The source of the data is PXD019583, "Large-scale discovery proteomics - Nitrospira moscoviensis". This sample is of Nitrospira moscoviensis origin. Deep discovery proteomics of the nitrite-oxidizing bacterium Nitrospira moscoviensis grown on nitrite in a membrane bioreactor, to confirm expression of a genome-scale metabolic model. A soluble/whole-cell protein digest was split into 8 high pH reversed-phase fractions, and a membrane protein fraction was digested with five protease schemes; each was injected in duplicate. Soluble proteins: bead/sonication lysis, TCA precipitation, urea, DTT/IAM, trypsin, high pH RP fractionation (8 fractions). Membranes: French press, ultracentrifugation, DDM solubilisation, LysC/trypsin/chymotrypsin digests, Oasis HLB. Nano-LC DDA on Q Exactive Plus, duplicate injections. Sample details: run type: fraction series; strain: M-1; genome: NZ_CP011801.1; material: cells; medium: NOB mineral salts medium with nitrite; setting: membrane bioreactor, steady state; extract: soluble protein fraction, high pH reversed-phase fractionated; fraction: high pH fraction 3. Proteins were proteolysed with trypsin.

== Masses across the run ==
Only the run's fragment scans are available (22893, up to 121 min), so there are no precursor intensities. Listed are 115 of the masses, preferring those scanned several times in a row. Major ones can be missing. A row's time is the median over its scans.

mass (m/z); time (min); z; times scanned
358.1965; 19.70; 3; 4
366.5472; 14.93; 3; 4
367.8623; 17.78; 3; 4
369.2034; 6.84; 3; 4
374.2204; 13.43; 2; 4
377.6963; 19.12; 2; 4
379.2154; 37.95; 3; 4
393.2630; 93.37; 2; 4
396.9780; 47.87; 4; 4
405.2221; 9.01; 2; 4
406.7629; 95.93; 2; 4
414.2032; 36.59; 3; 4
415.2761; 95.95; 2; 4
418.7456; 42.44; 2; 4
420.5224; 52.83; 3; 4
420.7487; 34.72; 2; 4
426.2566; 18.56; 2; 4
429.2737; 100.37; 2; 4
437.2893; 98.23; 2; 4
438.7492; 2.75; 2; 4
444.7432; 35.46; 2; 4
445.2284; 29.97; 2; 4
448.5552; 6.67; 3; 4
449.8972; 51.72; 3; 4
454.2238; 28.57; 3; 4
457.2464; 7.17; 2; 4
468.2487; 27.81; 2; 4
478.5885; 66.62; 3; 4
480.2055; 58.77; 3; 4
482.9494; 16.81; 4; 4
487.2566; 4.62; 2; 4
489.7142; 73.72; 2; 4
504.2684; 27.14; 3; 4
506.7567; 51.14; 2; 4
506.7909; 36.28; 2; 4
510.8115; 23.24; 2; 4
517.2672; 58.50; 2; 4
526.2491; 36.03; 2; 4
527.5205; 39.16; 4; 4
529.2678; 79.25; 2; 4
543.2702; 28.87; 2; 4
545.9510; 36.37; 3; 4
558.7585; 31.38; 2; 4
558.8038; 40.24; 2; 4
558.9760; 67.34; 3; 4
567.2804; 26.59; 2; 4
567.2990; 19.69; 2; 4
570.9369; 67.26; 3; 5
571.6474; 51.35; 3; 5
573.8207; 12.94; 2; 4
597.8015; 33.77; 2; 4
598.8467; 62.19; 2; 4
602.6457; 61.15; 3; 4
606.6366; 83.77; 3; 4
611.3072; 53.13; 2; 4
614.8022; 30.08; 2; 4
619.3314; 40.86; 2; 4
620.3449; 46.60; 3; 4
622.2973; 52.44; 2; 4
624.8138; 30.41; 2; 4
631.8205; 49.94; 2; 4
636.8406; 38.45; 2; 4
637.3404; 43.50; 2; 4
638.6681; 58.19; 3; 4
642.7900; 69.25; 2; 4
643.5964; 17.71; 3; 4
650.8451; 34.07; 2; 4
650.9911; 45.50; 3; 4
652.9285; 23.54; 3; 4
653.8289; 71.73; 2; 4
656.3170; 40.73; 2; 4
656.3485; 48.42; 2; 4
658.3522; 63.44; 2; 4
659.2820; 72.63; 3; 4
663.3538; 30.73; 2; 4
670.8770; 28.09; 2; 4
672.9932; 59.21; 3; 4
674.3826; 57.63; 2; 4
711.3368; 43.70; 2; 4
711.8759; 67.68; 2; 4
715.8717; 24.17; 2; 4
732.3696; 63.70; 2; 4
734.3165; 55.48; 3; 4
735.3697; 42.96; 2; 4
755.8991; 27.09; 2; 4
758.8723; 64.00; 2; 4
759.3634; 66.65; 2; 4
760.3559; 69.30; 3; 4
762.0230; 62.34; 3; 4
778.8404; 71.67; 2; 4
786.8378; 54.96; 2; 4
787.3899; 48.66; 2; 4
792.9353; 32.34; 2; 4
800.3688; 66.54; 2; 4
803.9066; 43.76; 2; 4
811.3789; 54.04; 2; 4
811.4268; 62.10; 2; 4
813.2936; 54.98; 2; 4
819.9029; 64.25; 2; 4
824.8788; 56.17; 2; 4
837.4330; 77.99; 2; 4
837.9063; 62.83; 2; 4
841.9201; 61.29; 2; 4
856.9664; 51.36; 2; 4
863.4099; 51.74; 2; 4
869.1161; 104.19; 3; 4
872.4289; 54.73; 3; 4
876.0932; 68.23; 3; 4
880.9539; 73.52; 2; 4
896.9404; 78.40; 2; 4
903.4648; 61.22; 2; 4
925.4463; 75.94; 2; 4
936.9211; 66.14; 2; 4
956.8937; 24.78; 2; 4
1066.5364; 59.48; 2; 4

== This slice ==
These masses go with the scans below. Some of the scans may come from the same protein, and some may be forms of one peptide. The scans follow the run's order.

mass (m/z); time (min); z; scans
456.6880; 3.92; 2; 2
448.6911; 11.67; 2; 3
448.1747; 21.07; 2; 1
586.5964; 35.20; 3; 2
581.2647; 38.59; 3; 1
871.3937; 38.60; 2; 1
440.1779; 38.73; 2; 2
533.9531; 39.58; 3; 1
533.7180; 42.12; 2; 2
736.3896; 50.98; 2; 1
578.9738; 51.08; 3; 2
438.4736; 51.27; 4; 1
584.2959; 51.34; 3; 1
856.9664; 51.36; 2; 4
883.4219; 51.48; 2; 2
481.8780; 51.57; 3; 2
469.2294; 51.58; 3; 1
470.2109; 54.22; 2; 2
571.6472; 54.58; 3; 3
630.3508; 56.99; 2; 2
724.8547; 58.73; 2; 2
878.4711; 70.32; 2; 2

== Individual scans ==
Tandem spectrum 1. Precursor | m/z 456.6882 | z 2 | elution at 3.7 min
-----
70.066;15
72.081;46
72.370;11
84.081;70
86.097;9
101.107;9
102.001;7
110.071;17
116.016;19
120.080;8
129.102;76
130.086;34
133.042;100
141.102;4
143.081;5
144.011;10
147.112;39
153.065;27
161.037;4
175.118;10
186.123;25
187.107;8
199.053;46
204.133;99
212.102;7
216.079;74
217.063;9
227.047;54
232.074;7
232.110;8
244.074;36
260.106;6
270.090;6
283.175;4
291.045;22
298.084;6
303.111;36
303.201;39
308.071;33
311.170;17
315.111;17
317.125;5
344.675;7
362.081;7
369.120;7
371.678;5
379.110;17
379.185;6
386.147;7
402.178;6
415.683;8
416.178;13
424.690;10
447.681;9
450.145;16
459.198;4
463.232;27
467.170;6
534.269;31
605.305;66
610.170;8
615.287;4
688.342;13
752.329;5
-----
Identified fragments: 72.081 (immonium V) | 84.081 (immonium K-NH3) | 101.107 (immonium K) | 129.102 (y1-H2O) | 130.086 (y1-NH3) | 133.042 (a1) | 143.081 (AA internal) | 147.112 (y1) | 186.123 (y2-H2O) | 187.107 (y2-NH3) | 204.133 (y2) | 232.074 (AC(cam) internal) | 232.110 (C(cam)V-CO internal) | 244.074 (b2-CH4SO) | 260.106 (C(cam)V internal) | 303.111 (AAC(cam) internal) | 303.201 (y3) | 308.071 (b2) | 315.111 (b3-CH4SO) | 317.125 (C(cam)VG internal) | 379.110 (b3) | 386.147 (b4-CH4SO) | 402.178 (AAC(cam)V internal) | 424.690 (precursor-CH4SO 2+) | 447.681 (precursor-H2O 2+) | 450.145 (b4) | 463.232 (y4) | 534.269 (y5) | 605.305 (y6) | 610.170 (b5) | 688.342 (y7-CH4SO)
Possible peptides: {"C(cam)M(ox)AAC(cam)VGK": "99%"}

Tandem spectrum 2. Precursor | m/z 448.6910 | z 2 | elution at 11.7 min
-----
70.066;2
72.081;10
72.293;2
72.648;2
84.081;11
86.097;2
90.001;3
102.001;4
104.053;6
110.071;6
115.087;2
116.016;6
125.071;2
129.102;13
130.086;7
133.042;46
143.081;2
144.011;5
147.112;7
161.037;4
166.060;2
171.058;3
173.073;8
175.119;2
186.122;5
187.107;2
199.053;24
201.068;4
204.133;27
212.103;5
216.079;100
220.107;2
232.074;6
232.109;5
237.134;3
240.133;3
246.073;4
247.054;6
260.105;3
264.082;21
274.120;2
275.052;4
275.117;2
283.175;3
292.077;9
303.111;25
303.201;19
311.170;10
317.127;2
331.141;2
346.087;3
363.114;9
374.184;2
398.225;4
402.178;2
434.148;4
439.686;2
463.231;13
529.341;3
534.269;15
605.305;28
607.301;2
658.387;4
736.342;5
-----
Compared with scan 1, this peptide measures about 15.99 Da lighter. The peaks in common include scan 1's y1, y2, y3, y4, y5 and y6. Shifted by that mass: scan 1's b2 to 292.077, b3 to 363.114, b4 to 434.148.
Identified fragments: 72.081 (immonium V) | 84.081 (immonium K-NH3) | 104.053 (immonium M) | 115.087 (AA-CO internal) | 129.102 (y1-H2O) | 130.086 (y1-NH3) | 133.042 (a1) | 143.081 (AA internal) | 147.112 (y1) | 186.122 (y2-H2O) | 187.107 (y2-NH3) | 204.133 (y2) | 232.074 (AC(cam) internal) | 232.109 (C(cam)V-CO internal) | 260.105 (C(cam)V internal) | 264.082 (a2) | 274.120 (MAA internal) | 292.077 (b2) | 303.111 (AAC(cam) internal) | 303.201 (y3) | 317.127 (C(cam)VG internal) | 331.141 (AC(cam)V internal) | 363.114 (b3) | 402.178 (AAC(cam)V internal) | 434.148 (b4) | 439.686 (precursor-H2O 2+) | 463.231 (y4) | 534.269 (y5) | 605.305 (y6) | 736.342 (y7)
Possible peptides: {"C(cam)MAAC(cam)VGK": "99%"}

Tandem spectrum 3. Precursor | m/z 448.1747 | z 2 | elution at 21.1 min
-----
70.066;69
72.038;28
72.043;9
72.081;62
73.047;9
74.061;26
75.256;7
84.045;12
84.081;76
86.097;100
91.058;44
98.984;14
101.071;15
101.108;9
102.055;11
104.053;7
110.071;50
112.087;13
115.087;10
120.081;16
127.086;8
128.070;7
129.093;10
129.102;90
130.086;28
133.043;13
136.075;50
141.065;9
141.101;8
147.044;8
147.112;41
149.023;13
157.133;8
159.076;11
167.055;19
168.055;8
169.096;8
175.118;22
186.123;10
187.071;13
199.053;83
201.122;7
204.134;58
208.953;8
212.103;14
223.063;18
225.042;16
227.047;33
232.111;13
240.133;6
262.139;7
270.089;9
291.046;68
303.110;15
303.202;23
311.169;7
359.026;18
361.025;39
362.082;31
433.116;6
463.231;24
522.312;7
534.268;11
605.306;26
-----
Compared with scan 1, the neutral mass is about 17.03 Da lighter. The peaks in common include scan 1's y1, y2, y3, y4, y5 and y6. Shifted by that mass: that scan's b2 to 291.046, b3 to 362.082, b4 to 433.116.
Identified fragments: 72.081 (immonium V) | 84.081 (immonium K-NH3) | 101.108 (immonium K) | 104.053 (immonium M) | 129.102 (y1-H2O) | 130.086 (y1-NH3) | 133.043 (immonium C(cam)) | 147.112 (y1) | 186.123 (y2-H2O) | 204.134 (y2) | 227.047 (b2-CH4SO) | 291.046 (b2) | 303.110 (AAC(cam) internal) | 303.202 (y3) | 362.082 (b3) | 433.116 (b4) | 463.231 (y4) | 534.268 (y5) | 605.306 (y6)
Possible peptides: {"C(pyrocam)M(ox)AAC(cam)VGK": "90%"}

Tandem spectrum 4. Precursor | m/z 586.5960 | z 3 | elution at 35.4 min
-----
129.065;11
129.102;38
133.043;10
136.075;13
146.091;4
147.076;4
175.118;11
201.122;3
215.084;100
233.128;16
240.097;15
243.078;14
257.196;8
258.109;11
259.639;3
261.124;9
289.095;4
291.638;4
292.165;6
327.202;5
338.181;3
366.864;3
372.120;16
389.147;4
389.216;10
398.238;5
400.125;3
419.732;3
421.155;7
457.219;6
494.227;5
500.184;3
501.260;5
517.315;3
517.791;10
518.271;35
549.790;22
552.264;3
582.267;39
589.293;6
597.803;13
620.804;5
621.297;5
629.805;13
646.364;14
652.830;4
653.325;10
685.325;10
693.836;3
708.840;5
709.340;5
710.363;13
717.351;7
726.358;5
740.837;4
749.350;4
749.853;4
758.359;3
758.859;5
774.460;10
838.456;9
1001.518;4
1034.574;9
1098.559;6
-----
Identified fragments: 133.043 (immonium C(cam)) | 136.075 (immonium Y) | 175.118 (y1) | 215.084 (a2) | 233.128 (PY-CO internal) | 240.097 (EQ-H2O internal) | 243.078 (b2) | 257.196 (KK internal) | 258.109 (EQ internal) | 259.639 (y4-CH4SO 2+) | 261.124 (PY internal) | 289.095 (QC(cam) internal) | 291.638 (y4 2+) | 292.165 (YK internal) | 338.181 (y2) | 372.120 (b3) | 389.216 (PYK internal) | 419.732 (y6 2+) | 421.155 (C(cam)PY internal) | 500.184 (b4) | 501.260 (y7 2+) | 517.315 (PYKK internal) | 517.791 (y8-CH4SO 2+) | 518.271 (y4-CH4SO) | 549.790 (y8 2+) | 582.267 (y4) | 597.803 (y9-CH4SO 2+) | 621.297 (y9-NH3 2+) | 629.805 (y9 2+) | 646.364 (y5-CH4SO) | 685.325 (y10-NH3 2+) | 693.836 (y10 2+) | 710.363 (y5) | 726.358 (y11-CH4SO 2+) | 749.350 (y11-H2O 2+) | 749.853 (y11-H2O 2+ iso1) | 758.359 (y11 2+) | 758.859 (y11 2+ iso1) | 774.460 (y6-CH4SO) | 838.456 (y6) | 1001.518 (y7) | 1034.574 (y8-CH4SO)
Possible peptides: {"C(pyrocam)VEQC(cam)PYKKPM(ox)YR": "75%", "none of these": "25%"}

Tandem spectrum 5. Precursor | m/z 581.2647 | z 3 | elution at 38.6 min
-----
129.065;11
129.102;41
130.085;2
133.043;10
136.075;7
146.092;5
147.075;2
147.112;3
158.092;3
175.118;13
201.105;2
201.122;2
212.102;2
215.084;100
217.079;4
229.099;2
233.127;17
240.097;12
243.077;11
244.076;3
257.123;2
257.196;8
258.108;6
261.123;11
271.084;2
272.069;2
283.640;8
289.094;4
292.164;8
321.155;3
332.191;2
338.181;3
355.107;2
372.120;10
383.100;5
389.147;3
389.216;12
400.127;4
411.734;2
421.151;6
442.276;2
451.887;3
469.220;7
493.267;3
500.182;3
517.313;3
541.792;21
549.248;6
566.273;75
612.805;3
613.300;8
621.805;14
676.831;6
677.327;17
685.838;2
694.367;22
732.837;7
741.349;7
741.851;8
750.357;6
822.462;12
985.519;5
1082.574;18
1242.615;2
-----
Identified fragments: 133.043 (immonium C(cam)) | 136.075 (immonium Y) | 158.092 (y1-NH3) | 175.118 (y1) | 201.105 (PM-CO internal) | 215.084 (a2) | 229.099 (PM internal) | 233.127 (PY-CO internal) | 240.097 (EQ-H2O internal) | 243.077 (b2) | 257.196 (KK internal) | 258.108 (EQ internal) | 261.123 (PY internal) | 283.640 (y4 2+) | 289.094 (QC(cam) internal) | 292.164 (YK internal) | 321.155 (y2-NH3) | 338.181 (y2) | 372.120 (b3) | 389.216 (PYK internal) | 411.734 (y6 2+) | 421.151 (C(cam)PY internal) | 469.220 (y3) | 493.267 (y7 2+) | 500.182 (b4) | 517.313 (PYKK internal) | 541.792 (y8 2+) | 549.248 (y4-NH3) | 566.273 (y4) | 621.805 (y9 2+) | 677.327 (y10-NH3 2+) | 685.838 (y10 2+) | 694.367 (y5) | 741.349 (y11-H2O 2+) | 741.851 (y11-H2O 2+ iso1) | 750.357 (y11 2+) | 822.462 (y6) | 985.519 (y7) | 1082.574 (y8) | 1242.615 (y9)
Possible peptides: {"C(pyrocam)VEQC(cam)PYKKPMYR": "75%", "none of these": "25%"}

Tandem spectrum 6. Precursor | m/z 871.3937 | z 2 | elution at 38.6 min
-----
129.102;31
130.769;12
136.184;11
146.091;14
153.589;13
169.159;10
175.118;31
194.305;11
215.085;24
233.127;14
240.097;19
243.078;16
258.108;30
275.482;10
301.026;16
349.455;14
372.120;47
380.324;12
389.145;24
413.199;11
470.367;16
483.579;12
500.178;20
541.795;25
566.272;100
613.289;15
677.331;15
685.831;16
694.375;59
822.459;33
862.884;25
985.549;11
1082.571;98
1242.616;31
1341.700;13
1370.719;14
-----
Identified fragments: 175.118 (y1) | 215.085 (a2) | 240.097 (EQ-H2O internal) | 243.078 (b2) | 258.108 (EQ internal) | 372.120 (b3) | 500.178 (b4) | 541.795 (y8 2+) | 566.272 (y4) | 613.289 (y9-NH3 2+) | 677.331 (y5-NH3) | 685.831 (y10 2+) | 694.375 (y5) | 822.459 (y6) | 862.884 (precursor-NH3 2+) | 1082.571 (y8) | 1242.616 (y9)
Possible peptides: {"C(pyrocam)VEQC(cam)PYKKPMYR": "75%", "none of these": "25%"}

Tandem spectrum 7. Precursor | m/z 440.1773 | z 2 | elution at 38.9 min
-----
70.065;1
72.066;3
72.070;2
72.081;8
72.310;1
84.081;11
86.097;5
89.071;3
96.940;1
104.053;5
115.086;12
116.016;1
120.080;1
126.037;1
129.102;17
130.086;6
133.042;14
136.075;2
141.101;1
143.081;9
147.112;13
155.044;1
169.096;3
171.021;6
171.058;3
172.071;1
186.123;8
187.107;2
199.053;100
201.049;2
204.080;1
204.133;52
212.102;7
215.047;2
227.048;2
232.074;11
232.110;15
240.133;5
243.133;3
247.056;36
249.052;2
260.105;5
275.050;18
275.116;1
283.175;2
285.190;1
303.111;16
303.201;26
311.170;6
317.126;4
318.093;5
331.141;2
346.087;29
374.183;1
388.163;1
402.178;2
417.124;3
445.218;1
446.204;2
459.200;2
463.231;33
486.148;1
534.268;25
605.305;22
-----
Against scan 3, this peptide measures about 15.99 Da lighter. Shared peaks include scan 3's y1, y2, y3, y4, y5 and y6. Moved by the same mass: that scan's b2 to 275.050, b3 to 346.087, b4 to 417.124.
Identified fragments: 72.081 (immonium V) | 84.081 (immonium K-NH3) | 104.053 (immonium M) | 115.086 (AA-CO internal) | 116.016 (a1) | 129.102 (y1-H2O) | 130.086 (y1-NH3) | 133.042 (immonium C(cam)) | 143.081 (AA internal) | 147.112 (y1) | 186.123 (y2-H2O) | 187.107 (y2-NH3) | 204.080 (AC(cam)-CO internal) | 204.133 (y2) | 232.074 (AC(cam) internal) | 232.110 (C(cam)V-CO internal) | 247.056 (a2) | 260.105 (C(cam)V internal) | 275.050 (b2) | 285.190 (y3-H2O) | 303.111 (AAC(cam) internal) | 303.201 (y3) | 317.126 (C(cam)VG internal) | 318.093 (a3) | 331.141 (AC(cam)V internal) | 346.087 (b3) | 388.163 (AC(cam)VG internal) | 402.178 (AAC(cam)V internal) | 417.124 (b4) | 445.218 (y4-H2O) | 446.204 (y4-NH3) | 463.231 (y4) | 534.268 (y5) | 605.305 (y6)
Possible peptides: {"C(pyrocam)MAAC(cam)VGK": "75%", "none of these": "25%"}

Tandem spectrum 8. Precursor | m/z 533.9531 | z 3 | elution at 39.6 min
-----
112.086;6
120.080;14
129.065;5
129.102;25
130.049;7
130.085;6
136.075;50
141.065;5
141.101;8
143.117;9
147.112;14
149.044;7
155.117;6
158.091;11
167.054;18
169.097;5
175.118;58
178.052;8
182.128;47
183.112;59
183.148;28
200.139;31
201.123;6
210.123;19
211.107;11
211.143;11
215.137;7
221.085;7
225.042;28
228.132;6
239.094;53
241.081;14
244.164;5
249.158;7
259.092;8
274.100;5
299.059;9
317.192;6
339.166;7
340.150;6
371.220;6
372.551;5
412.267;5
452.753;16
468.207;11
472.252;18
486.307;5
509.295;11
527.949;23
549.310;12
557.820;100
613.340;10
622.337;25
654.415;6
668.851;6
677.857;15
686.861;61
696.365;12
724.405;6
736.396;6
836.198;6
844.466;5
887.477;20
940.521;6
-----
Identified fragments: 112.086 (immonium R-NH3) | 136.075 (immonium Y) | 141.101 (PA-CO internal) | 158.091 (y1-NH3) | 169.097 (PA internal) | 175.118 (y1) | 183.148 (PI-CO internal) | 200.139 (a2) | 210.123 (b2-H2O) | 211.107 (b2-NH3) | 211.143 (PI internal) | 228.132 (b2) | 241.081 (EE-H2O internal) | 259.092 (EE internal) | 339.166 (b3-H2O) | 340.150 (b3-NH3) | 371.220 (y6 2+) | 452.753 (y7 2+) | 468.207 (b4-H2O) | 472.252 (y4) | 509.295 (y8 2+) | 527.949 (precursor-H2O 3+) | 549.310 (y9-NH3 2+) | 557.820 (y9 2+) | 622.337 (y10 2+) | 677.857 (y11-H2O 2+) | 686.861 (y11 2+) | 724.405 (y6-NH3) | 736.396 (y12 2+) | 887.477 (y7-NH3)
Possible peptides: {"QVEEPIYIRPAER": "99%"}

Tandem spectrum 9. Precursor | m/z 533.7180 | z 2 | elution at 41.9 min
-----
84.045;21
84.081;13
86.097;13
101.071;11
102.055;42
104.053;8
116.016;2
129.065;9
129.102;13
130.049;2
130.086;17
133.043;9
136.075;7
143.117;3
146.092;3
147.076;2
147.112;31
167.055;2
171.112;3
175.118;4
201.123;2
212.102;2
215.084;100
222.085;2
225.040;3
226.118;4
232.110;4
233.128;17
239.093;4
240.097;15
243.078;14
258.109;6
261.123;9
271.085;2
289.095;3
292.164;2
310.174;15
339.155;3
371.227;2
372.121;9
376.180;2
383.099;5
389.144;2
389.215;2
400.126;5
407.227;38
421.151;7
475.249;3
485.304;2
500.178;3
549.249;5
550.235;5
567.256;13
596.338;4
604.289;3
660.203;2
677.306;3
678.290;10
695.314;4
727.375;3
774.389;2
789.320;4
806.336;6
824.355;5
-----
Identified fragments: 84.045 (immonium E-H2O) | 84.081 (immonium K-NH3) | 101.071 (immonium Q) | 102.055 (immonium E) | 116.016 (a1) | 129.102 (y1-H2O) | 130.086 (y1-NH3) | 133.043 (immonium C(cam)) | 136.075 (immonium Y) | 147.112 (y1) | 215.084 (a2) | 233.128 (PY-CO internal) | 240.097 (EQ-H2O internal) | 243.078 (b2) | 258.109 (EQ internal) | 261.123 (PY internal) | 289.095 (QC(cam) internal) | 292.164 (y2-H2O) | 310.174 (y2) | 372.121 (b3) | 389.215 (y3-H2O) | 407.227 (y3) | 421.151 (C(cam)PY internal) | 500.178 (b4) | 549.249 (y4-H2O) | 550.235 (y4-NH3) | 567.256 (y4) | 660.203 (b5) | 678.290 (y5-NH3) | 695.314 (y5) | 824.355 (y6)
Possible peptides: {"C(pyrocam)VEQC(cam)PYK": "75%", "none of these": "25%"}

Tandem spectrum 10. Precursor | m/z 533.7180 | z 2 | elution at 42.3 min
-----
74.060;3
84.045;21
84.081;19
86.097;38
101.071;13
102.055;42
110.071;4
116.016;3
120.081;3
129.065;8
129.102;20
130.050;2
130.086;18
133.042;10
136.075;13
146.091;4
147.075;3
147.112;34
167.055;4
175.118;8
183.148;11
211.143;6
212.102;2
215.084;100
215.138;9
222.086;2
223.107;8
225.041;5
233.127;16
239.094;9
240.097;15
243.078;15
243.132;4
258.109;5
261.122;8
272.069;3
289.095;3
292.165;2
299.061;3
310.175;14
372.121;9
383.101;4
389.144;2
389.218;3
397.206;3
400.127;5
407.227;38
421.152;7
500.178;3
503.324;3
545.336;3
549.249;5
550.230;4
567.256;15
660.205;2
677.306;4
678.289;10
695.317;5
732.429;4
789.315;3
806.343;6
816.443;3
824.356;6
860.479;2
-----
Identified fragments: 84.045 (immonium E-H2O) | 84.081 (immonium K-NH3) | 101.071 (immonium Q) | 102.055 (immonium E) | 116.016 (a1) | 129.102 (y1-H2O) | 130.086 (y1-NH3) | 133.042 (immonium C(cam)) | 136.075 (immonium Y) | 147.112 (y1) | 215.084 (a2) | 233.127 (PY-CO internal) | 240.097 (EQ-H2O internal) | 243.078 (b2) | 258.109 (EQ internal) | 261.122 (PY internal) | 289.095 (QC(cam) internal) | 292.165 (y2-H2O) | 310.175 (y2) | 372.121 (b3) | 389.218 (y3-H2O) | 407.227 (y3) | 421.152 (C(cam)PY internal) | 500.178 (b4) | 549.249 (y4-H2O) | 550.230 (y4-NH3) | 567.256 (y4) | 660.205 (b5) | 678.289 (y5-NH3) | 695.317 (y5) | 806.343 (y6-H2O) | 824.356 (y6)
Possible peptides: {"C(pyrocam)VEQC(cam)PYK": "75%", "none of these": "25%"}

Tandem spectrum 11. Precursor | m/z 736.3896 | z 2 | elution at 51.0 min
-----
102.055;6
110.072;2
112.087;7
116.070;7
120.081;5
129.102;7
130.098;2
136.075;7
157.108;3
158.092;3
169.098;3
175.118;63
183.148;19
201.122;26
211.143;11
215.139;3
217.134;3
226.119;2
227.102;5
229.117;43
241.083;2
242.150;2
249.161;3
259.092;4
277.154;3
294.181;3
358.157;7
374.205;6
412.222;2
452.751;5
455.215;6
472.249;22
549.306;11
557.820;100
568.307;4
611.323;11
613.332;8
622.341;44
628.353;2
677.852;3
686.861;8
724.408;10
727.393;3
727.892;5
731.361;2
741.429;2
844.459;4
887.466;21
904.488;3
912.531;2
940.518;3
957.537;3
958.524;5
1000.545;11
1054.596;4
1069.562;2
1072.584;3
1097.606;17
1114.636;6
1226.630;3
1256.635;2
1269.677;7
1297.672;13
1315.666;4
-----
Relative to scan 8, this peptide measures about 128.07 Da lighter. Shared peaks include scan 8's y1, y4, y7 2+, y9 2+, y10 2+ and y11 2+.
Identified fragments: 102.055 (immonium E) | 112.087 (immonium R-NH3) | 136.075 (immonium Y) | 157.108 (y1-H2O) | 158.092 (y1-NH3) | 169.098 (PA internal) | 175.118 (y1) | 183.148 (PI-CO internal) | 201.122 (a2) | 211.143 (PI internal) | 227.102 (EP internal) | 229.117 (b2) | 241.083 (EE-H2O internal) | 249.161 (IY-CO internal) | 259.092 (EE internal) | 277.154 (IY internal) | 358.157 (b3) | 374.205 (PIY internal) | 452.751 (y7 2+) | 455.215 (b4) | 472.249 (y4) | 549.306 (b9 2+) | 557.820 (y9 2+) | 568.307 (b5) | 611.323 (y5-NH3) | 613.332 (y10-H2O 2+) | 622.341 (y10 2+) | 628.353 (y5) | 677.852 (y11-H2O 2+) | 686.861 (y11 2+) | 724.408 (y6-NH3) | 727.393 (precursor-H2O 2+) | 727.892 (precursor-NH3 2+) | 731.361 (b6) | 741.429 (y6) | 844.459 (b7) | 887.466 (y7-NH3) | 904.488 (y7) | 1000.545 (b8) | 1097.606 (b9) | 1114.636 (y9) | 1226.630 (y10-NH3) | 1269.677 (a11) | 1297.672 (b11)
Possible peptides: {"VEEPIYIRPAER": "90%"}

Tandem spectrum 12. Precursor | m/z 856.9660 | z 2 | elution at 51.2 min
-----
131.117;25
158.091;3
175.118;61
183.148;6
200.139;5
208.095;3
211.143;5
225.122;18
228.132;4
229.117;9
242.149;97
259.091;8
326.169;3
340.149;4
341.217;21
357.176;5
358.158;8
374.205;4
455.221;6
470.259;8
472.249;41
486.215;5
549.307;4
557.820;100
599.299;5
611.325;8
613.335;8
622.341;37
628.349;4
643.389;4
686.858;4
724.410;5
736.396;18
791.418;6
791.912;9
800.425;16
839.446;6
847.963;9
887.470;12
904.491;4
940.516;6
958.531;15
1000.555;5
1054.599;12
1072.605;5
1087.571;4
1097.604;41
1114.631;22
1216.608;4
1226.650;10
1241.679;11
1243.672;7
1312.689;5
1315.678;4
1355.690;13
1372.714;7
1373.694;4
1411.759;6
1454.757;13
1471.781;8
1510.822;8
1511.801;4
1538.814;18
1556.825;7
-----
Against scan 8, this peptide measures about 113.08 Da heavier. Recurring here: scan 8's y1, y4, y9 2+, y10 2+, y11 2+ and y12 2+. Shifted by that mass: that scan's b2 to 341.217 (b3 here).
Identified fragments: 158.091 (y1-NH3) | 175.118 (y1) | 183.148 (PI-CO internal) | 200.139 (QV-CO internal) | 211.143 (PI internal) | 225.122 (b2-NH3) | 228.132 (QV internal) | 229.117 (VE internal) | 242.149 (b2) | 259.091 (EE internal) | 340.149 (VEE-H2O internal) | 341.217 (b3) | 357.176 (QVE internal) | 358.158 (VEE internal) | 374.205 (PIY internal) | 455.221 (y4-NH3) | 470.259 (b4) | 472.249 (y4) | 486.215 (QVEE internal) | 549.307 (y9-NH3 2+) | 557.820 (y9 2+) | 599.299 (b5) | 611.325 (y5-NH3) | 613.335 (y10-H2O 2+) | 622.341 (y10 2+) | 628.349 (y5) | 643.389 (PIYIR internal) | 686.858 (y11 2+) | 724.410 (y6-NH3) | 736.396 (y12 2+) | 791.912 (y13-NH3 2+) | 800.425 (y13 2+) | 847.963 (precursor-H2O 2+) | 887.470 (y7-NH3) | 904.491 (y7) | 1000.555 (y8-NH3) | 1097.604 (y9-NH3) | 1114.631 (y9) | 1226.650 (y10-NH3) | 1241.679 (b10) | 1243.672 (y10) | 1355.690 (y11-NH3) | 1372.714 (y11) | 1454.757 (y12-NH3) | 1471.781 (y12) | 1510.822 (a13) | 1538.814 (b13)
Possible peptides: {"IQVEEPIYIRPAER": "99%"}

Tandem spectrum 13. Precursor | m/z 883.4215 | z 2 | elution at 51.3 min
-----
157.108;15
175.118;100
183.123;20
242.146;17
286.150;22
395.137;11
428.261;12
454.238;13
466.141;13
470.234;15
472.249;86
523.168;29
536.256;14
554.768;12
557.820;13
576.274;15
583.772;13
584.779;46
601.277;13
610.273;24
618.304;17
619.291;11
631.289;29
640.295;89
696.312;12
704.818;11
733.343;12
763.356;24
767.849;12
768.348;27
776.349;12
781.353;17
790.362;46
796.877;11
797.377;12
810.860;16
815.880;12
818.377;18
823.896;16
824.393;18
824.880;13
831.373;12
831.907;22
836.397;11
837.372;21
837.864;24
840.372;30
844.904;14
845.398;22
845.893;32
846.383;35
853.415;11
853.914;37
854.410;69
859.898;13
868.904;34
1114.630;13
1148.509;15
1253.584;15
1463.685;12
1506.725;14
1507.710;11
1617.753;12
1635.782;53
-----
Identified fragments: 157.108 (y1-H2O) | 175.118 (y1) | 242.146 (b2) | 286.150 (y2-H2O) | 454.238 (y4-H2O) | 472.249 (y4) | 523.168 (b4) | 557.820 (y9 2+) | 1114.630 (y9)
Possible peptides: {"IQVEEPIYIRPAER + an iron(III) ion in place of three protons (+52.911 Da) (site open)": "40%", "none of these": "60%"}

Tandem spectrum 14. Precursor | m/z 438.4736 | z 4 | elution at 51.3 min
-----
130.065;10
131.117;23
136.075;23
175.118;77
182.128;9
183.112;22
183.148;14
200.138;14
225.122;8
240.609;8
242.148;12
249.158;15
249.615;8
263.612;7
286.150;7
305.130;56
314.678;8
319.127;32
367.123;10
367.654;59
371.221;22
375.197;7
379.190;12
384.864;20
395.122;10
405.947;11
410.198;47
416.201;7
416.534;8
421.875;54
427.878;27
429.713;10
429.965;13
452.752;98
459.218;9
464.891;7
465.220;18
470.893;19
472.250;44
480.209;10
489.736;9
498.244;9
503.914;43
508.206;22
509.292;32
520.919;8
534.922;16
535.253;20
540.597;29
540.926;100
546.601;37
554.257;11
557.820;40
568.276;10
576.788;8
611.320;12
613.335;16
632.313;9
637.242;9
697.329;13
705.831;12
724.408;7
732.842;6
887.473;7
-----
Compared with scan 12, this peptide measures about 37.95 Da heavier. Recurring here: scan 12's b2, y1, y4 and y9 2+. Moved by the same mass, divided by the ion's charge: scan 12's b4 to 508.206, b5 to 637.242, y11 2+ to 705.831.
Identified fragments: 136.075 (immonium Y) | 175.118 (y1) | 225.122 (b2-NH3) | 242.148 (b2) | 286.150 (y2-H2O) | 314.678 (y5 2+) | 371.221 (y6 2+) | 375.197 (y3) | 395.122 (QVE(ca) internal) | 452.752 (y7 2+) | 470.893 (y11 3+) | 472.250 (y4) | 480.209 (a4) | 503.914 (y12 3+) | 508.206 (b4) | 509.292 (y8 2+) | 546.601 (y13 3+) | 557.820 (y9 2+) | 611.320 (y5-NH3) | 613.335 (y10-H2O 2+) | 637.242 (b5) | 705.831 (y11 2+) | 724.408 (y6-NH3) | 887.473 (y7-NH3)
Possible peptides: {"IQVEEPIYIRPAER + a calcium ion in place of two protons (+37.947 Da) (site open)": "90%"}

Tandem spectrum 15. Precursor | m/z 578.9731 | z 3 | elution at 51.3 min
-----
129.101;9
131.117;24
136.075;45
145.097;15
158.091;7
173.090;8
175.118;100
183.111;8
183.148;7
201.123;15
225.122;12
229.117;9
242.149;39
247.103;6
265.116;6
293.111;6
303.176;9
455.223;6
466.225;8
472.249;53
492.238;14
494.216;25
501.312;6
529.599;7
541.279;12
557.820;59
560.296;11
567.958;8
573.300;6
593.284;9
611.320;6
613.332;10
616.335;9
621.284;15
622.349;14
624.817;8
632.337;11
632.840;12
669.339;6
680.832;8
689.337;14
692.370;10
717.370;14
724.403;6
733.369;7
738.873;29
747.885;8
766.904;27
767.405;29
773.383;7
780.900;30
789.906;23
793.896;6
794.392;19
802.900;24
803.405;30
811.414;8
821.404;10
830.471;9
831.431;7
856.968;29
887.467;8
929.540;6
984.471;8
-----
Against scan 12, this peptide measures about 21.98 Da heavier. The peaks in common include scan 12's b2, y1, y4 and y9 2+. Shifted by that mass, divided by the ion's charge: scan 12's b4 to 492.238, b5 to 621.284, y13 2+ to 811.414.
Identified fragments: 136.075 (immonium Y) | 158.091 (y1-NH3) | 175.118 (y1) | 225.122 (b2-NH3) | 242.149 (b2) | 455.223 (y4-NH3) | 472.249 (y4) | 492.238 (b4) | 541.279 (y13 3+) | 557.820 (y9 2+) | 573.300 (precursor-NH3 3+) | 593.284 (a5) | 611.320 (y5-NH3) | 613.332 (y10-H2O 2+) | 621.284 (b5) | 632.337 (b10 2+) | 632.840 (b10 2+ iso1) | 689.337 (y11-NH3 2+) | 724.403 (y6-NH3) | 738.873 (y12-NH3 2+) | 780.900 (b13 2+) | 802.900 (y13-NH3 2+) | 803.405 (y13-NH3 2+ iso1) | 811.414 (y13 2+) | 887.467 (y7-NH3)
Possible peptides: {"IQVEEPIYIRPAER + a sodium ion in place of a proton (+21.982 Da) (site open)": "90%"}

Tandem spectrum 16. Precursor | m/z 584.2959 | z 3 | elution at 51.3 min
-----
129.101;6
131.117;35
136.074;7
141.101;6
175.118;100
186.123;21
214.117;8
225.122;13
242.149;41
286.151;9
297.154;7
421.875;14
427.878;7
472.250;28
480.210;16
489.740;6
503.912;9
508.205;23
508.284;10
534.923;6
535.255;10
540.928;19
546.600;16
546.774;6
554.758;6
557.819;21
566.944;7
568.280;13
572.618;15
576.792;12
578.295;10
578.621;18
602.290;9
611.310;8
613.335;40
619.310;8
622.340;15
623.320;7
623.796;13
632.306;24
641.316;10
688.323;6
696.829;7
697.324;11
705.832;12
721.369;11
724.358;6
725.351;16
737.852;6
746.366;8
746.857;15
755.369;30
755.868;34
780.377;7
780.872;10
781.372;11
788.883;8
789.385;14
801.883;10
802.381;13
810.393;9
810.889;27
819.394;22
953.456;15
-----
The same neutral mass as scan 14, in a different charge state and at about the same time. Shared peaks include that scan's b2, b4, y1, y4, y9 2+, y11 2+, y12 3+ and y13 3+.
Identified fragments: 136.074 (immonium Y) | 175.118 (y1) | 225.122 (b2-NH3) | 242.149 (b2) | 286.151 (y2-H2O) | 472.250 (y4) | 480.210 (a4) | 503.912 (y12 3+) | 508.205 (b4) | 546.600 (y13 3+) | 557.819 (y9 2+) | 578.295 (precursor-H2O 3+) | 578.621 (precursor-NH3 3+) | 613.335 (y10-H2O 2+) | 622.340 (y10 2+) | 696.829 (y11-H2O 2+) | 697.324 (y11-NH3 2+) | 705.832 (y11 2+) | 724.358 (b12 2+) | 746.366 (y12-H2O 2+) | 746.857 (y12-NH3 2+) | 755.369 (y12 2+) | 755.868 (y12 2+ iso1) | 780.377 (b13-NH3 2+) | 780.872 (b13-NH3 2+ iso1) | 781.372 (b13-NH3 2+ iso2) | 788.883 (b13 2+) | 789.385 (b13 2+ iso1) | 810.393 (y13-H2O 2+) | 810.889 (y13-NH3 2+) | 819.394 (y13 2+)
Possible peptides: {"IQVEEPIYIRPAER with a calcium ion in place of two protons (+37.947 Da) (unlocalised)": "90%"}

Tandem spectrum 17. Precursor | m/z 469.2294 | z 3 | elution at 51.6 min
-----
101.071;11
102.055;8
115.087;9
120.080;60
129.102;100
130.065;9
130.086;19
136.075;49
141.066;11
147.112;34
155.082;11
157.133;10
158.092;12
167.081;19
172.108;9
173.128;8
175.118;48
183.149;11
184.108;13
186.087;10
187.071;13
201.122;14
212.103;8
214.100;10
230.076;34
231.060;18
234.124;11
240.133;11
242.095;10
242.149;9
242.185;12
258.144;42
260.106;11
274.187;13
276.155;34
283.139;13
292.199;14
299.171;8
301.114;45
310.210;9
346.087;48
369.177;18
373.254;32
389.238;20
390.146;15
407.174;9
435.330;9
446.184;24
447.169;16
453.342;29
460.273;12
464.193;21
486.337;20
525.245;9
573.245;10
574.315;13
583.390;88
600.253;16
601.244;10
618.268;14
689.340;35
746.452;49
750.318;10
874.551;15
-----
Identified fragments: 101.071 (a1) | 102.055 (immonium E) | 120.080 (immonium F) | 129.102 (y1-H2O) | 130.065 (y2-NH3 2+) | 130.086 (y1-NH3) | 147.112 (y1) | 212.103 (GPG internal) | 242.095 (b2-H2O) | 258.144 (y2-H2O) | 260.106 (b2) | 276.155 (y2) | 299.171 (NAI internal) | 301.114 (DNA internal) | 369.177 (PGVD internal) | 389.238 (y3) | 390.146 (b3-NH3) | 407.174 (b3) | 446.184 (b4-H2O) | 447.169 (b4-NH3) | 460.273 (y4) | 464.193 (b4) | 574.315 (y5) | 600.253 (b6-H2O) | 601.244 (b6-NH3) | 618.268 (b6) | 689.340 (y6)
Possible peptides: {"QMFGPGVDNAIEK": "99%"}

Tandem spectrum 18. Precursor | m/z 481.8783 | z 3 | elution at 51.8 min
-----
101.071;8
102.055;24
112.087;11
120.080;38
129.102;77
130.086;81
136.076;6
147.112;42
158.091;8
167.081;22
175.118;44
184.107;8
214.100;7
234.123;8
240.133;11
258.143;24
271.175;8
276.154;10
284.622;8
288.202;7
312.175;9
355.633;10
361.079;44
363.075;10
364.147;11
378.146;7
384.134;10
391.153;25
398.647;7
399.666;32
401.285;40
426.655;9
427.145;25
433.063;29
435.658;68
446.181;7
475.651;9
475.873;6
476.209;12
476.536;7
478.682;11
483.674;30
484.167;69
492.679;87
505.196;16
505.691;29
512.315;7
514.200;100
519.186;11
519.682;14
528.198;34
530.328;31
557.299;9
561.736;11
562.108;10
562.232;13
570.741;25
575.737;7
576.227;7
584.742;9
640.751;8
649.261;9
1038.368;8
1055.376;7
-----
Identified fragments: 101.071 (a1) | 102.055 (immonium E) | 120.080 (immonium F) | 129.102 (y1-H2O) | 130.086 (y1-NH3) | 147.112 (y1) | 258.143 (y2-H2O) | 276.154 (y2) | 355.633 (y6-NH3 2+) | 364.147 (y6 2+) | 446.181 (b4-H2O) | 475.873 (precursor-H2O 3+) | 476.209 (precursor-NH3 3+) | 557.299 (y5-NH3) | 1038.368 (b10-NH3) | 1055.376 (b10)
Possible peptides: {"QMFGPGVDNAIEK and a calcium ion in place of two protons (+37.947 Da), position not fixed by the fragments": "40%", "none of these": "60%"}

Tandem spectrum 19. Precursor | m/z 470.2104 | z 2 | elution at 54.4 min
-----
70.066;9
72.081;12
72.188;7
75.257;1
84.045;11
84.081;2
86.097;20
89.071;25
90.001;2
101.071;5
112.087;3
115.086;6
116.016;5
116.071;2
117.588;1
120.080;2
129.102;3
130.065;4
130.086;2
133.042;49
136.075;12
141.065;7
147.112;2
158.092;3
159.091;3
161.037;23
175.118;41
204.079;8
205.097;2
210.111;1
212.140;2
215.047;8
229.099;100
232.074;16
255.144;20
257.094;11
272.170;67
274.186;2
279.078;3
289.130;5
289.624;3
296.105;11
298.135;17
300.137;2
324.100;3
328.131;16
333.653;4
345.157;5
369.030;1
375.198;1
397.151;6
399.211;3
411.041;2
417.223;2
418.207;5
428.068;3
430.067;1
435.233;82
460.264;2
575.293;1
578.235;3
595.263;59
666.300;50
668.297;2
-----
Identified fragments: 70.066 (immonium P) | 86.097 (immonium L/I) | 112.087 (immonium R-NH3) | 133.042 (a1) | 136.075 (immonium Y) | 158.092 (y1-NH3) | 175.118 (y1) | 204.079 (AC(cam)-CO internal) | 232.074 (AC(cam) internal) | 255.144 (y2-NH3) | 272.170 (y2) | 289.624 (y4-NH3 2+) | 296.105 (C(cam)Y-CO internal) | 298.135 (y4 2+) | 324.100 (C(cam)Y internal) | 333.653 (y5 2+) | 345.157 (b3) | 417.223 (y3-H2O) | 418.207 (y3-NH3) | 435.233 (y3) | 578.235 (y4-NH3) | 595.263 (y4) | 666.300 (y5)
Possible peptides: {"C(cam)IAC(cam)YPR": "99%"}

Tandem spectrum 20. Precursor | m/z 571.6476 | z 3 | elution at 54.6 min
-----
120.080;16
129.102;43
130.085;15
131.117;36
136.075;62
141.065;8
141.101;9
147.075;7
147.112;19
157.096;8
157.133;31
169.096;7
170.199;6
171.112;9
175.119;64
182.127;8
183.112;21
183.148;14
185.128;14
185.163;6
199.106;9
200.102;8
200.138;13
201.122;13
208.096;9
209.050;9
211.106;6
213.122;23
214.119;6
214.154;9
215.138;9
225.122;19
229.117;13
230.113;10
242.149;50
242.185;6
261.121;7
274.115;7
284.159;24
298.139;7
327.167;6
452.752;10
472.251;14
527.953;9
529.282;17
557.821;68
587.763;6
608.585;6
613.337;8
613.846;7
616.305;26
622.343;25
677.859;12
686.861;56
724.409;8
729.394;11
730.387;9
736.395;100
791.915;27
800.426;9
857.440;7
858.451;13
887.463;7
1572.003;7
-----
The same neutral mass as scan 12, in a different charge state, but 3 min later. Recurring here: scan 12's b2, y1, y4, y9 2+, y10 2+, y11 2+, y12 2+ and y13 2+.
Identified fragments: 136.075 (immonium Y) | 141.101 (PA-CO internal) | 169.096 (PA internal) | 175.119 (y1) | 201.122 (VE-CO internal) | 211.106 (VE-H2O internal) | 214.154 (a2) | 225.122 (b2-NH3) | 229.117 (VE internal) | 242.149 (b2) | 298.139 (PAE internal) | 452.752 (y7 2+) | 472.251 (y4) | 557.821 (y9 2+) | 613.337 (y10-H2O 2+) | 622.343 (y10 2+) | 677.859 (y11-H2O 2+) | 686.861 (y11 2+) | 724.409 (y6-NH3) | 736.395 (y12 2+) | 791.915 (y13-NH3 2+) | 800.426 (y13 2+) | 887.463 (y7-NH3)
Possible peptides: {"IQVEEPIYIRPAER": "99%"}

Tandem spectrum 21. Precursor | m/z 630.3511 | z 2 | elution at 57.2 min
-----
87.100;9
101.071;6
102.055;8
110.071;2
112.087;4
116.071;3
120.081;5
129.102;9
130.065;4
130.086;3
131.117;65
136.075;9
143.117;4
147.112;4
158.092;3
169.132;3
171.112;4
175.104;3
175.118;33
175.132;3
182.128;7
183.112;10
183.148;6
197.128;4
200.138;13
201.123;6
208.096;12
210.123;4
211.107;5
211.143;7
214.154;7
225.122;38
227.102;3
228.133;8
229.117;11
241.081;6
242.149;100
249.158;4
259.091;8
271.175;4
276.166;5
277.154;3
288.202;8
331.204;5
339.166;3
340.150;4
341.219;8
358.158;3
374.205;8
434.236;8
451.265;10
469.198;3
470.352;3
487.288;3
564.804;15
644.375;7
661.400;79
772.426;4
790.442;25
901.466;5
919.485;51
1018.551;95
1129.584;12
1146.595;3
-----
Relative to scan 12, this peptide measures about 453.23 Da lighter. Recurring here: that scan's b2, b3 and y1. Moved by the same mass, divided by the ion's charge: scan 12's y7 to 451.265 (y3 here), y9 to 661.400 (y5 here), y9 2+ to 331.204 (y5 2+ here), y10 to 790.442 (y6 here), y11 to 919.485 (y7 here).
Identified fragments: 101.071 (immonium Q) | 102.055 (immonium E) | 112.087 (immonium R-NH3) | 136.075 (immonium Y) | 158.092 (y1-NH3) | 175.118 (y1) | 183.148 (PI-CO internal) | 200.138 (QV-CO internal) | 201.123 (VE-CO internal) | 211.107 (VE-H2O internal) | 211.143 (PI internal) | 214.154 (a2) | 225.122 (b2-NH3) | 227.102 (EP internal) | 228.133 (QV internal) | 229.117 (VE internal) | 241.081 (EE-H2O internal) | 242.149 (b2) | 249.158 (IY-CO internal) | 259.091 (EE internal) | 271.175 (y2-NH3) | 277.154 (IY internal) | 288.202 (y2) | 331.204 (y5 2+) | 340.150 (VEE-H2O internal) | 341.219 (b3) | 358.158 (VEE internal) | 374.205 (PIY internal) | 434.236 (y3-NH3) | 451.265 (y3) | 487.288 (PIYI internal) | 564.804 (y9-H2O 2+) | 644.375 (y5-NH3) | 661.400 (y5) | 772.426 (y6-H2O) | 790.442 (y6) | 901.466 (y7-H2O) | 919.485 (y7) | 1018.551 (y8) | 1129.584 (y9-NH3)
Possible peptides: {"IQVEEPIYIR": "99%"}

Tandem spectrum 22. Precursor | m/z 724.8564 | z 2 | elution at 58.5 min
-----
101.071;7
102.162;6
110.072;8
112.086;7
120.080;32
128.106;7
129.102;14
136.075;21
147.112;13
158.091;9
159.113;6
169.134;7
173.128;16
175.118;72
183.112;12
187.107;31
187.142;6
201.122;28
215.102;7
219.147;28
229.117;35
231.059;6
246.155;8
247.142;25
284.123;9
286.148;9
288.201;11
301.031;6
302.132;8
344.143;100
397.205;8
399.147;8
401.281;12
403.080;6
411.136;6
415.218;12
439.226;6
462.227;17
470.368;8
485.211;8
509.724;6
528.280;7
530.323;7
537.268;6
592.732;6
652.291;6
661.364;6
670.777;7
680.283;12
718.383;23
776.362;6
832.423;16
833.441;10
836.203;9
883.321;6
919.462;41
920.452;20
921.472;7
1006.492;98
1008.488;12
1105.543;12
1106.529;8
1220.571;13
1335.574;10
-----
Identified fragments: 112.086 (immonium R-NH3) | 158.091 (y1-NH3) | 159.113 (VS-CO internal) | 175.118 (y1) | 187.107 (VS internal) | 201.122 (a2) | 215.102 (DV internal) | 229.117 (b2) | 231.059 (DD internal) | 284.123 (DVS-H2O internal) | 288.201 (y2) | 302.132 (DVS internal) | 344.143 (b3) | 401.281 (y3) | 530.323 (y4) | 661.364 (y5) | 718.383 (y6) | 832.423 (y7) | 919.462 (y8) | 1006.492 (y9) | 1105.543 (y10) | 1220.571 (y11)
Possible peptides: {"LDDVSSNGMELIR": "99%"}

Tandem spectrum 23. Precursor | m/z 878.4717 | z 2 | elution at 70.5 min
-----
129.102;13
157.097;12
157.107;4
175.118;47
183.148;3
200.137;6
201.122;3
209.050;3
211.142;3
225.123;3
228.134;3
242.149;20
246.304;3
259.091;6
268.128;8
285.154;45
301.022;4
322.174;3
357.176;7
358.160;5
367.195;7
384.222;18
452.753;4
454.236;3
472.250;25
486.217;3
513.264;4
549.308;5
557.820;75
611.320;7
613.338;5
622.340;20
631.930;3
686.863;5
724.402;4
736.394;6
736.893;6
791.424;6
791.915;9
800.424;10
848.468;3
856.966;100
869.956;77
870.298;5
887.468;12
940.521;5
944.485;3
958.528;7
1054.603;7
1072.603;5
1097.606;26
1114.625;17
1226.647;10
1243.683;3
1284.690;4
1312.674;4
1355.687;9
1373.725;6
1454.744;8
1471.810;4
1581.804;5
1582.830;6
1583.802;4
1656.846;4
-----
Relative to scan 20, the neutral mass is about 43.01 Da heavier. Shared peaks include scan 20's y1, y4, y7 2+, y9 2+, y10 2+, y11 2+, y12 2+ and y13 2+. Shifted by that mass: scan 20's b2 to 285.154.
Identified fragments: 129.102 (a1) | 157.097 (b1) | 157.107 (y1-H2O) | 175.118 (y1) | 183.148 (PI-CO internal) | 200.137 (QV-CO internal) | 211.142 (PI internal) | 228.134 (QV internal) | 259.091 (EE internal) | 268.128 (b2-NH3) | 285.154 (b2) | 357.176 (QVE internal) | 358.160 (VEE internal) | 367.195 (b3-NH3) | 384.222 (b3) | 452.753 (y7 2+) | 454.236 (y4-H2O) | 472.250 (y4) | 486.217 (QVEE internal) | 513.264 (b4) | 549.308 (y9-NH3 2+) | 557.820 (y9 2+) | 611.320 (y5-NH3) | 613.338 (y10-H2O 2+) | 622.340 (y10 2+) | 686.863 (y11 2+) | 724.402 (y6-NH3) | 736.394 (y12 2+) | 736.893 (y12 2+ iso1) | 791.915 (y13-NH3 2+) | 800.424 (y13 2+) | 869.956 (precursor-NH3 2+) | 887.468 (y7-NH3) | 1097.606 (y9-NH3) | 1114.625 (y9) | 1226.647 (y10-NH3) | 1243.683 (y10) | 1284.690 (b10) | 1355.687 (y11-NH3) | 1454.744 (y12-NH3) | 1582.830 (y13-NH3)
Possible peptides: {"(carb)-IQVEEPIYIRPAER": "85%", "none of these": "15%"}

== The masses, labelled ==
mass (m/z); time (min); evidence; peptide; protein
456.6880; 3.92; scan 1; C(cam)M(ox)AAC(cam)VGK; Putative Nitrite oxidoreductase, beta subunit (A0A0K2GJX9)
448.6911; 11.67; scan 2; C(cam)MAAC(cam)VGK; Putative Nitrite oxidoreductase, beta subunit (A0A0K2GJX9)
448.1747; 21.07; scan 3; C(pyrocam)M(ox)AAC(cam)VGK; Putative Nitrite oxidoreductase, beta subunit (A0A0K2GJX9)
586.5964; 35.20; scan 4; C(pyrocam)VEQC(cam)PYKKPM(ox)YR (uncertain); Putative Nitrite oxidoreductase, beta subunit (A0A0K2GJX9), if the peptide is right
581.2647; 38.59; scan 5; C(pyrocam)VEQC(cam)PYKKPMYR (uncertain); Putative Nitrite oxidoreductase, beta subunit (A0A0K2GJX9), if the peptide is right
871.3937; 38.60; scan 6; C(pyrocam)VEQC(cam)PYKKPMYR (uncertain); Putative Nitrite oxidoreductase, beta subunit (A0A0K2GJX9), if the peptide is right
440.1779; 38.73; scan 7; C(pyrocam)MAAC(cam)VGK (uncertain); Putative Nitrite oxidoreductase, beta subunit (A0A0K2GJX9), if the peptide is right
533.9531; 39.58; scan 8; QVEEPIYIRPAER; Putative Nitrite oxidoreductase, beta subunit (A0A0K2GJX9)
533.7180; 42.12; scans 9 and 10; C(pyrocam)VEQC(cam)PYK (uncertain); Putative Nitrite oxidoreductase, beta subunit (A0A0K2GJX9), if the peptide is right
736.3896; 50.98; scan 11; VEEPIYIRPAER; Putative Nitrite oxidoreductase, beta subunit (A0A0K2GJX9)
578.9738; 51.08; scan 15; IQVEEPIYIRPAER plus a sodium ion in place of a proton (+21.982 Da), site not determined; Putative Nitrite oxidoreductase, beta subunit (A0A0K2GJX9)
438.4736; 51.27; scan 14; IQVEEPIYIRPAER + a calcium ion in place of two protons (+37.947 Da) (site open); Putative Nitrite oxidoreductase, beta subunit (A0A0K2GJX9)
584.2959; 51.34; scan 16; IQVEEPIYIRPAER, carrying a calcium ion in place of two protons (+37.947 Da) at an undetermined site; Putative Nitrite oxidoreductase, beta subunit (A0A0K2GJX9)
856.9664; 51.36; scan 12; IQVEEPIYIRPAER; Putative Nitrite oxidoreductase, beta subunit (A0A0K2GJX9)
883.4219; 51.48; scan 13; IQVEEPIYIRPAER with an iron(III) ion in place of three protons (+52.911 Da) (unlocalised) (only a guess); Putative Nitrite oxidoreductase, beta subunit (A0A0K2GJX9), if the peptide is right
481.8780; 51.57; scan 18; QMFGPGVDNAIEK + a calcium ion in place of two protons (+37.947 Da) (site open) (only a guess); Putative Nitrite oxidoreductase, beta subunit (A0A0K2GJX9), if the peptide is right
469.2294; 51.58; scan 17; QMFGPGVDNAIEK; Putative Nitrite oxidoreductase, beta subunit (A0A0K2GJX9)
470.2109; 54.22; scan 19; C(cam)IAC(cam)YPR; Putative Nitrite oxidoreductase, beta subunit (A0A0K2GJX9)
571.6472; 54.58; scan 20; IQVEEPIYIRPAER; Putative Nitrite oxidoreductase, beta subunit (A0A0K2GJX9)
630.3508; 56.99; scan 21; IQVEEPIYIR; Putative Nitrite oxidoreductase, beta subunit (A0A0K2GJX9)
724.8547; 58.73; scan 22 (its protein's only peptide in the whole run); LDDVSSNGMELIR; tal (rests on one peptide)
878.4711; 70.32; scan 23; (carb)-IQVEEPIYIRPAER; Putative Nitrite oxidoreductase, beta subunit (A0A0K2GJX9)

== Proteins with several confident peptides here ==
- Scans 1, 2, 3, 8, 11, 12, 14, 15, 16, 17, 19, 20, 21 and 23: 7 peptides of Putative Nitrite oxidoreductase, beta subunit (NITMOv2_4533, A0A0K2GJX9). These scans cover residues 246-252, 269-276, 337-349 and 412-425 of its 429 residues. Scans 4, 5, 6, 7, 9, 10, 13 and 18 may belong here too.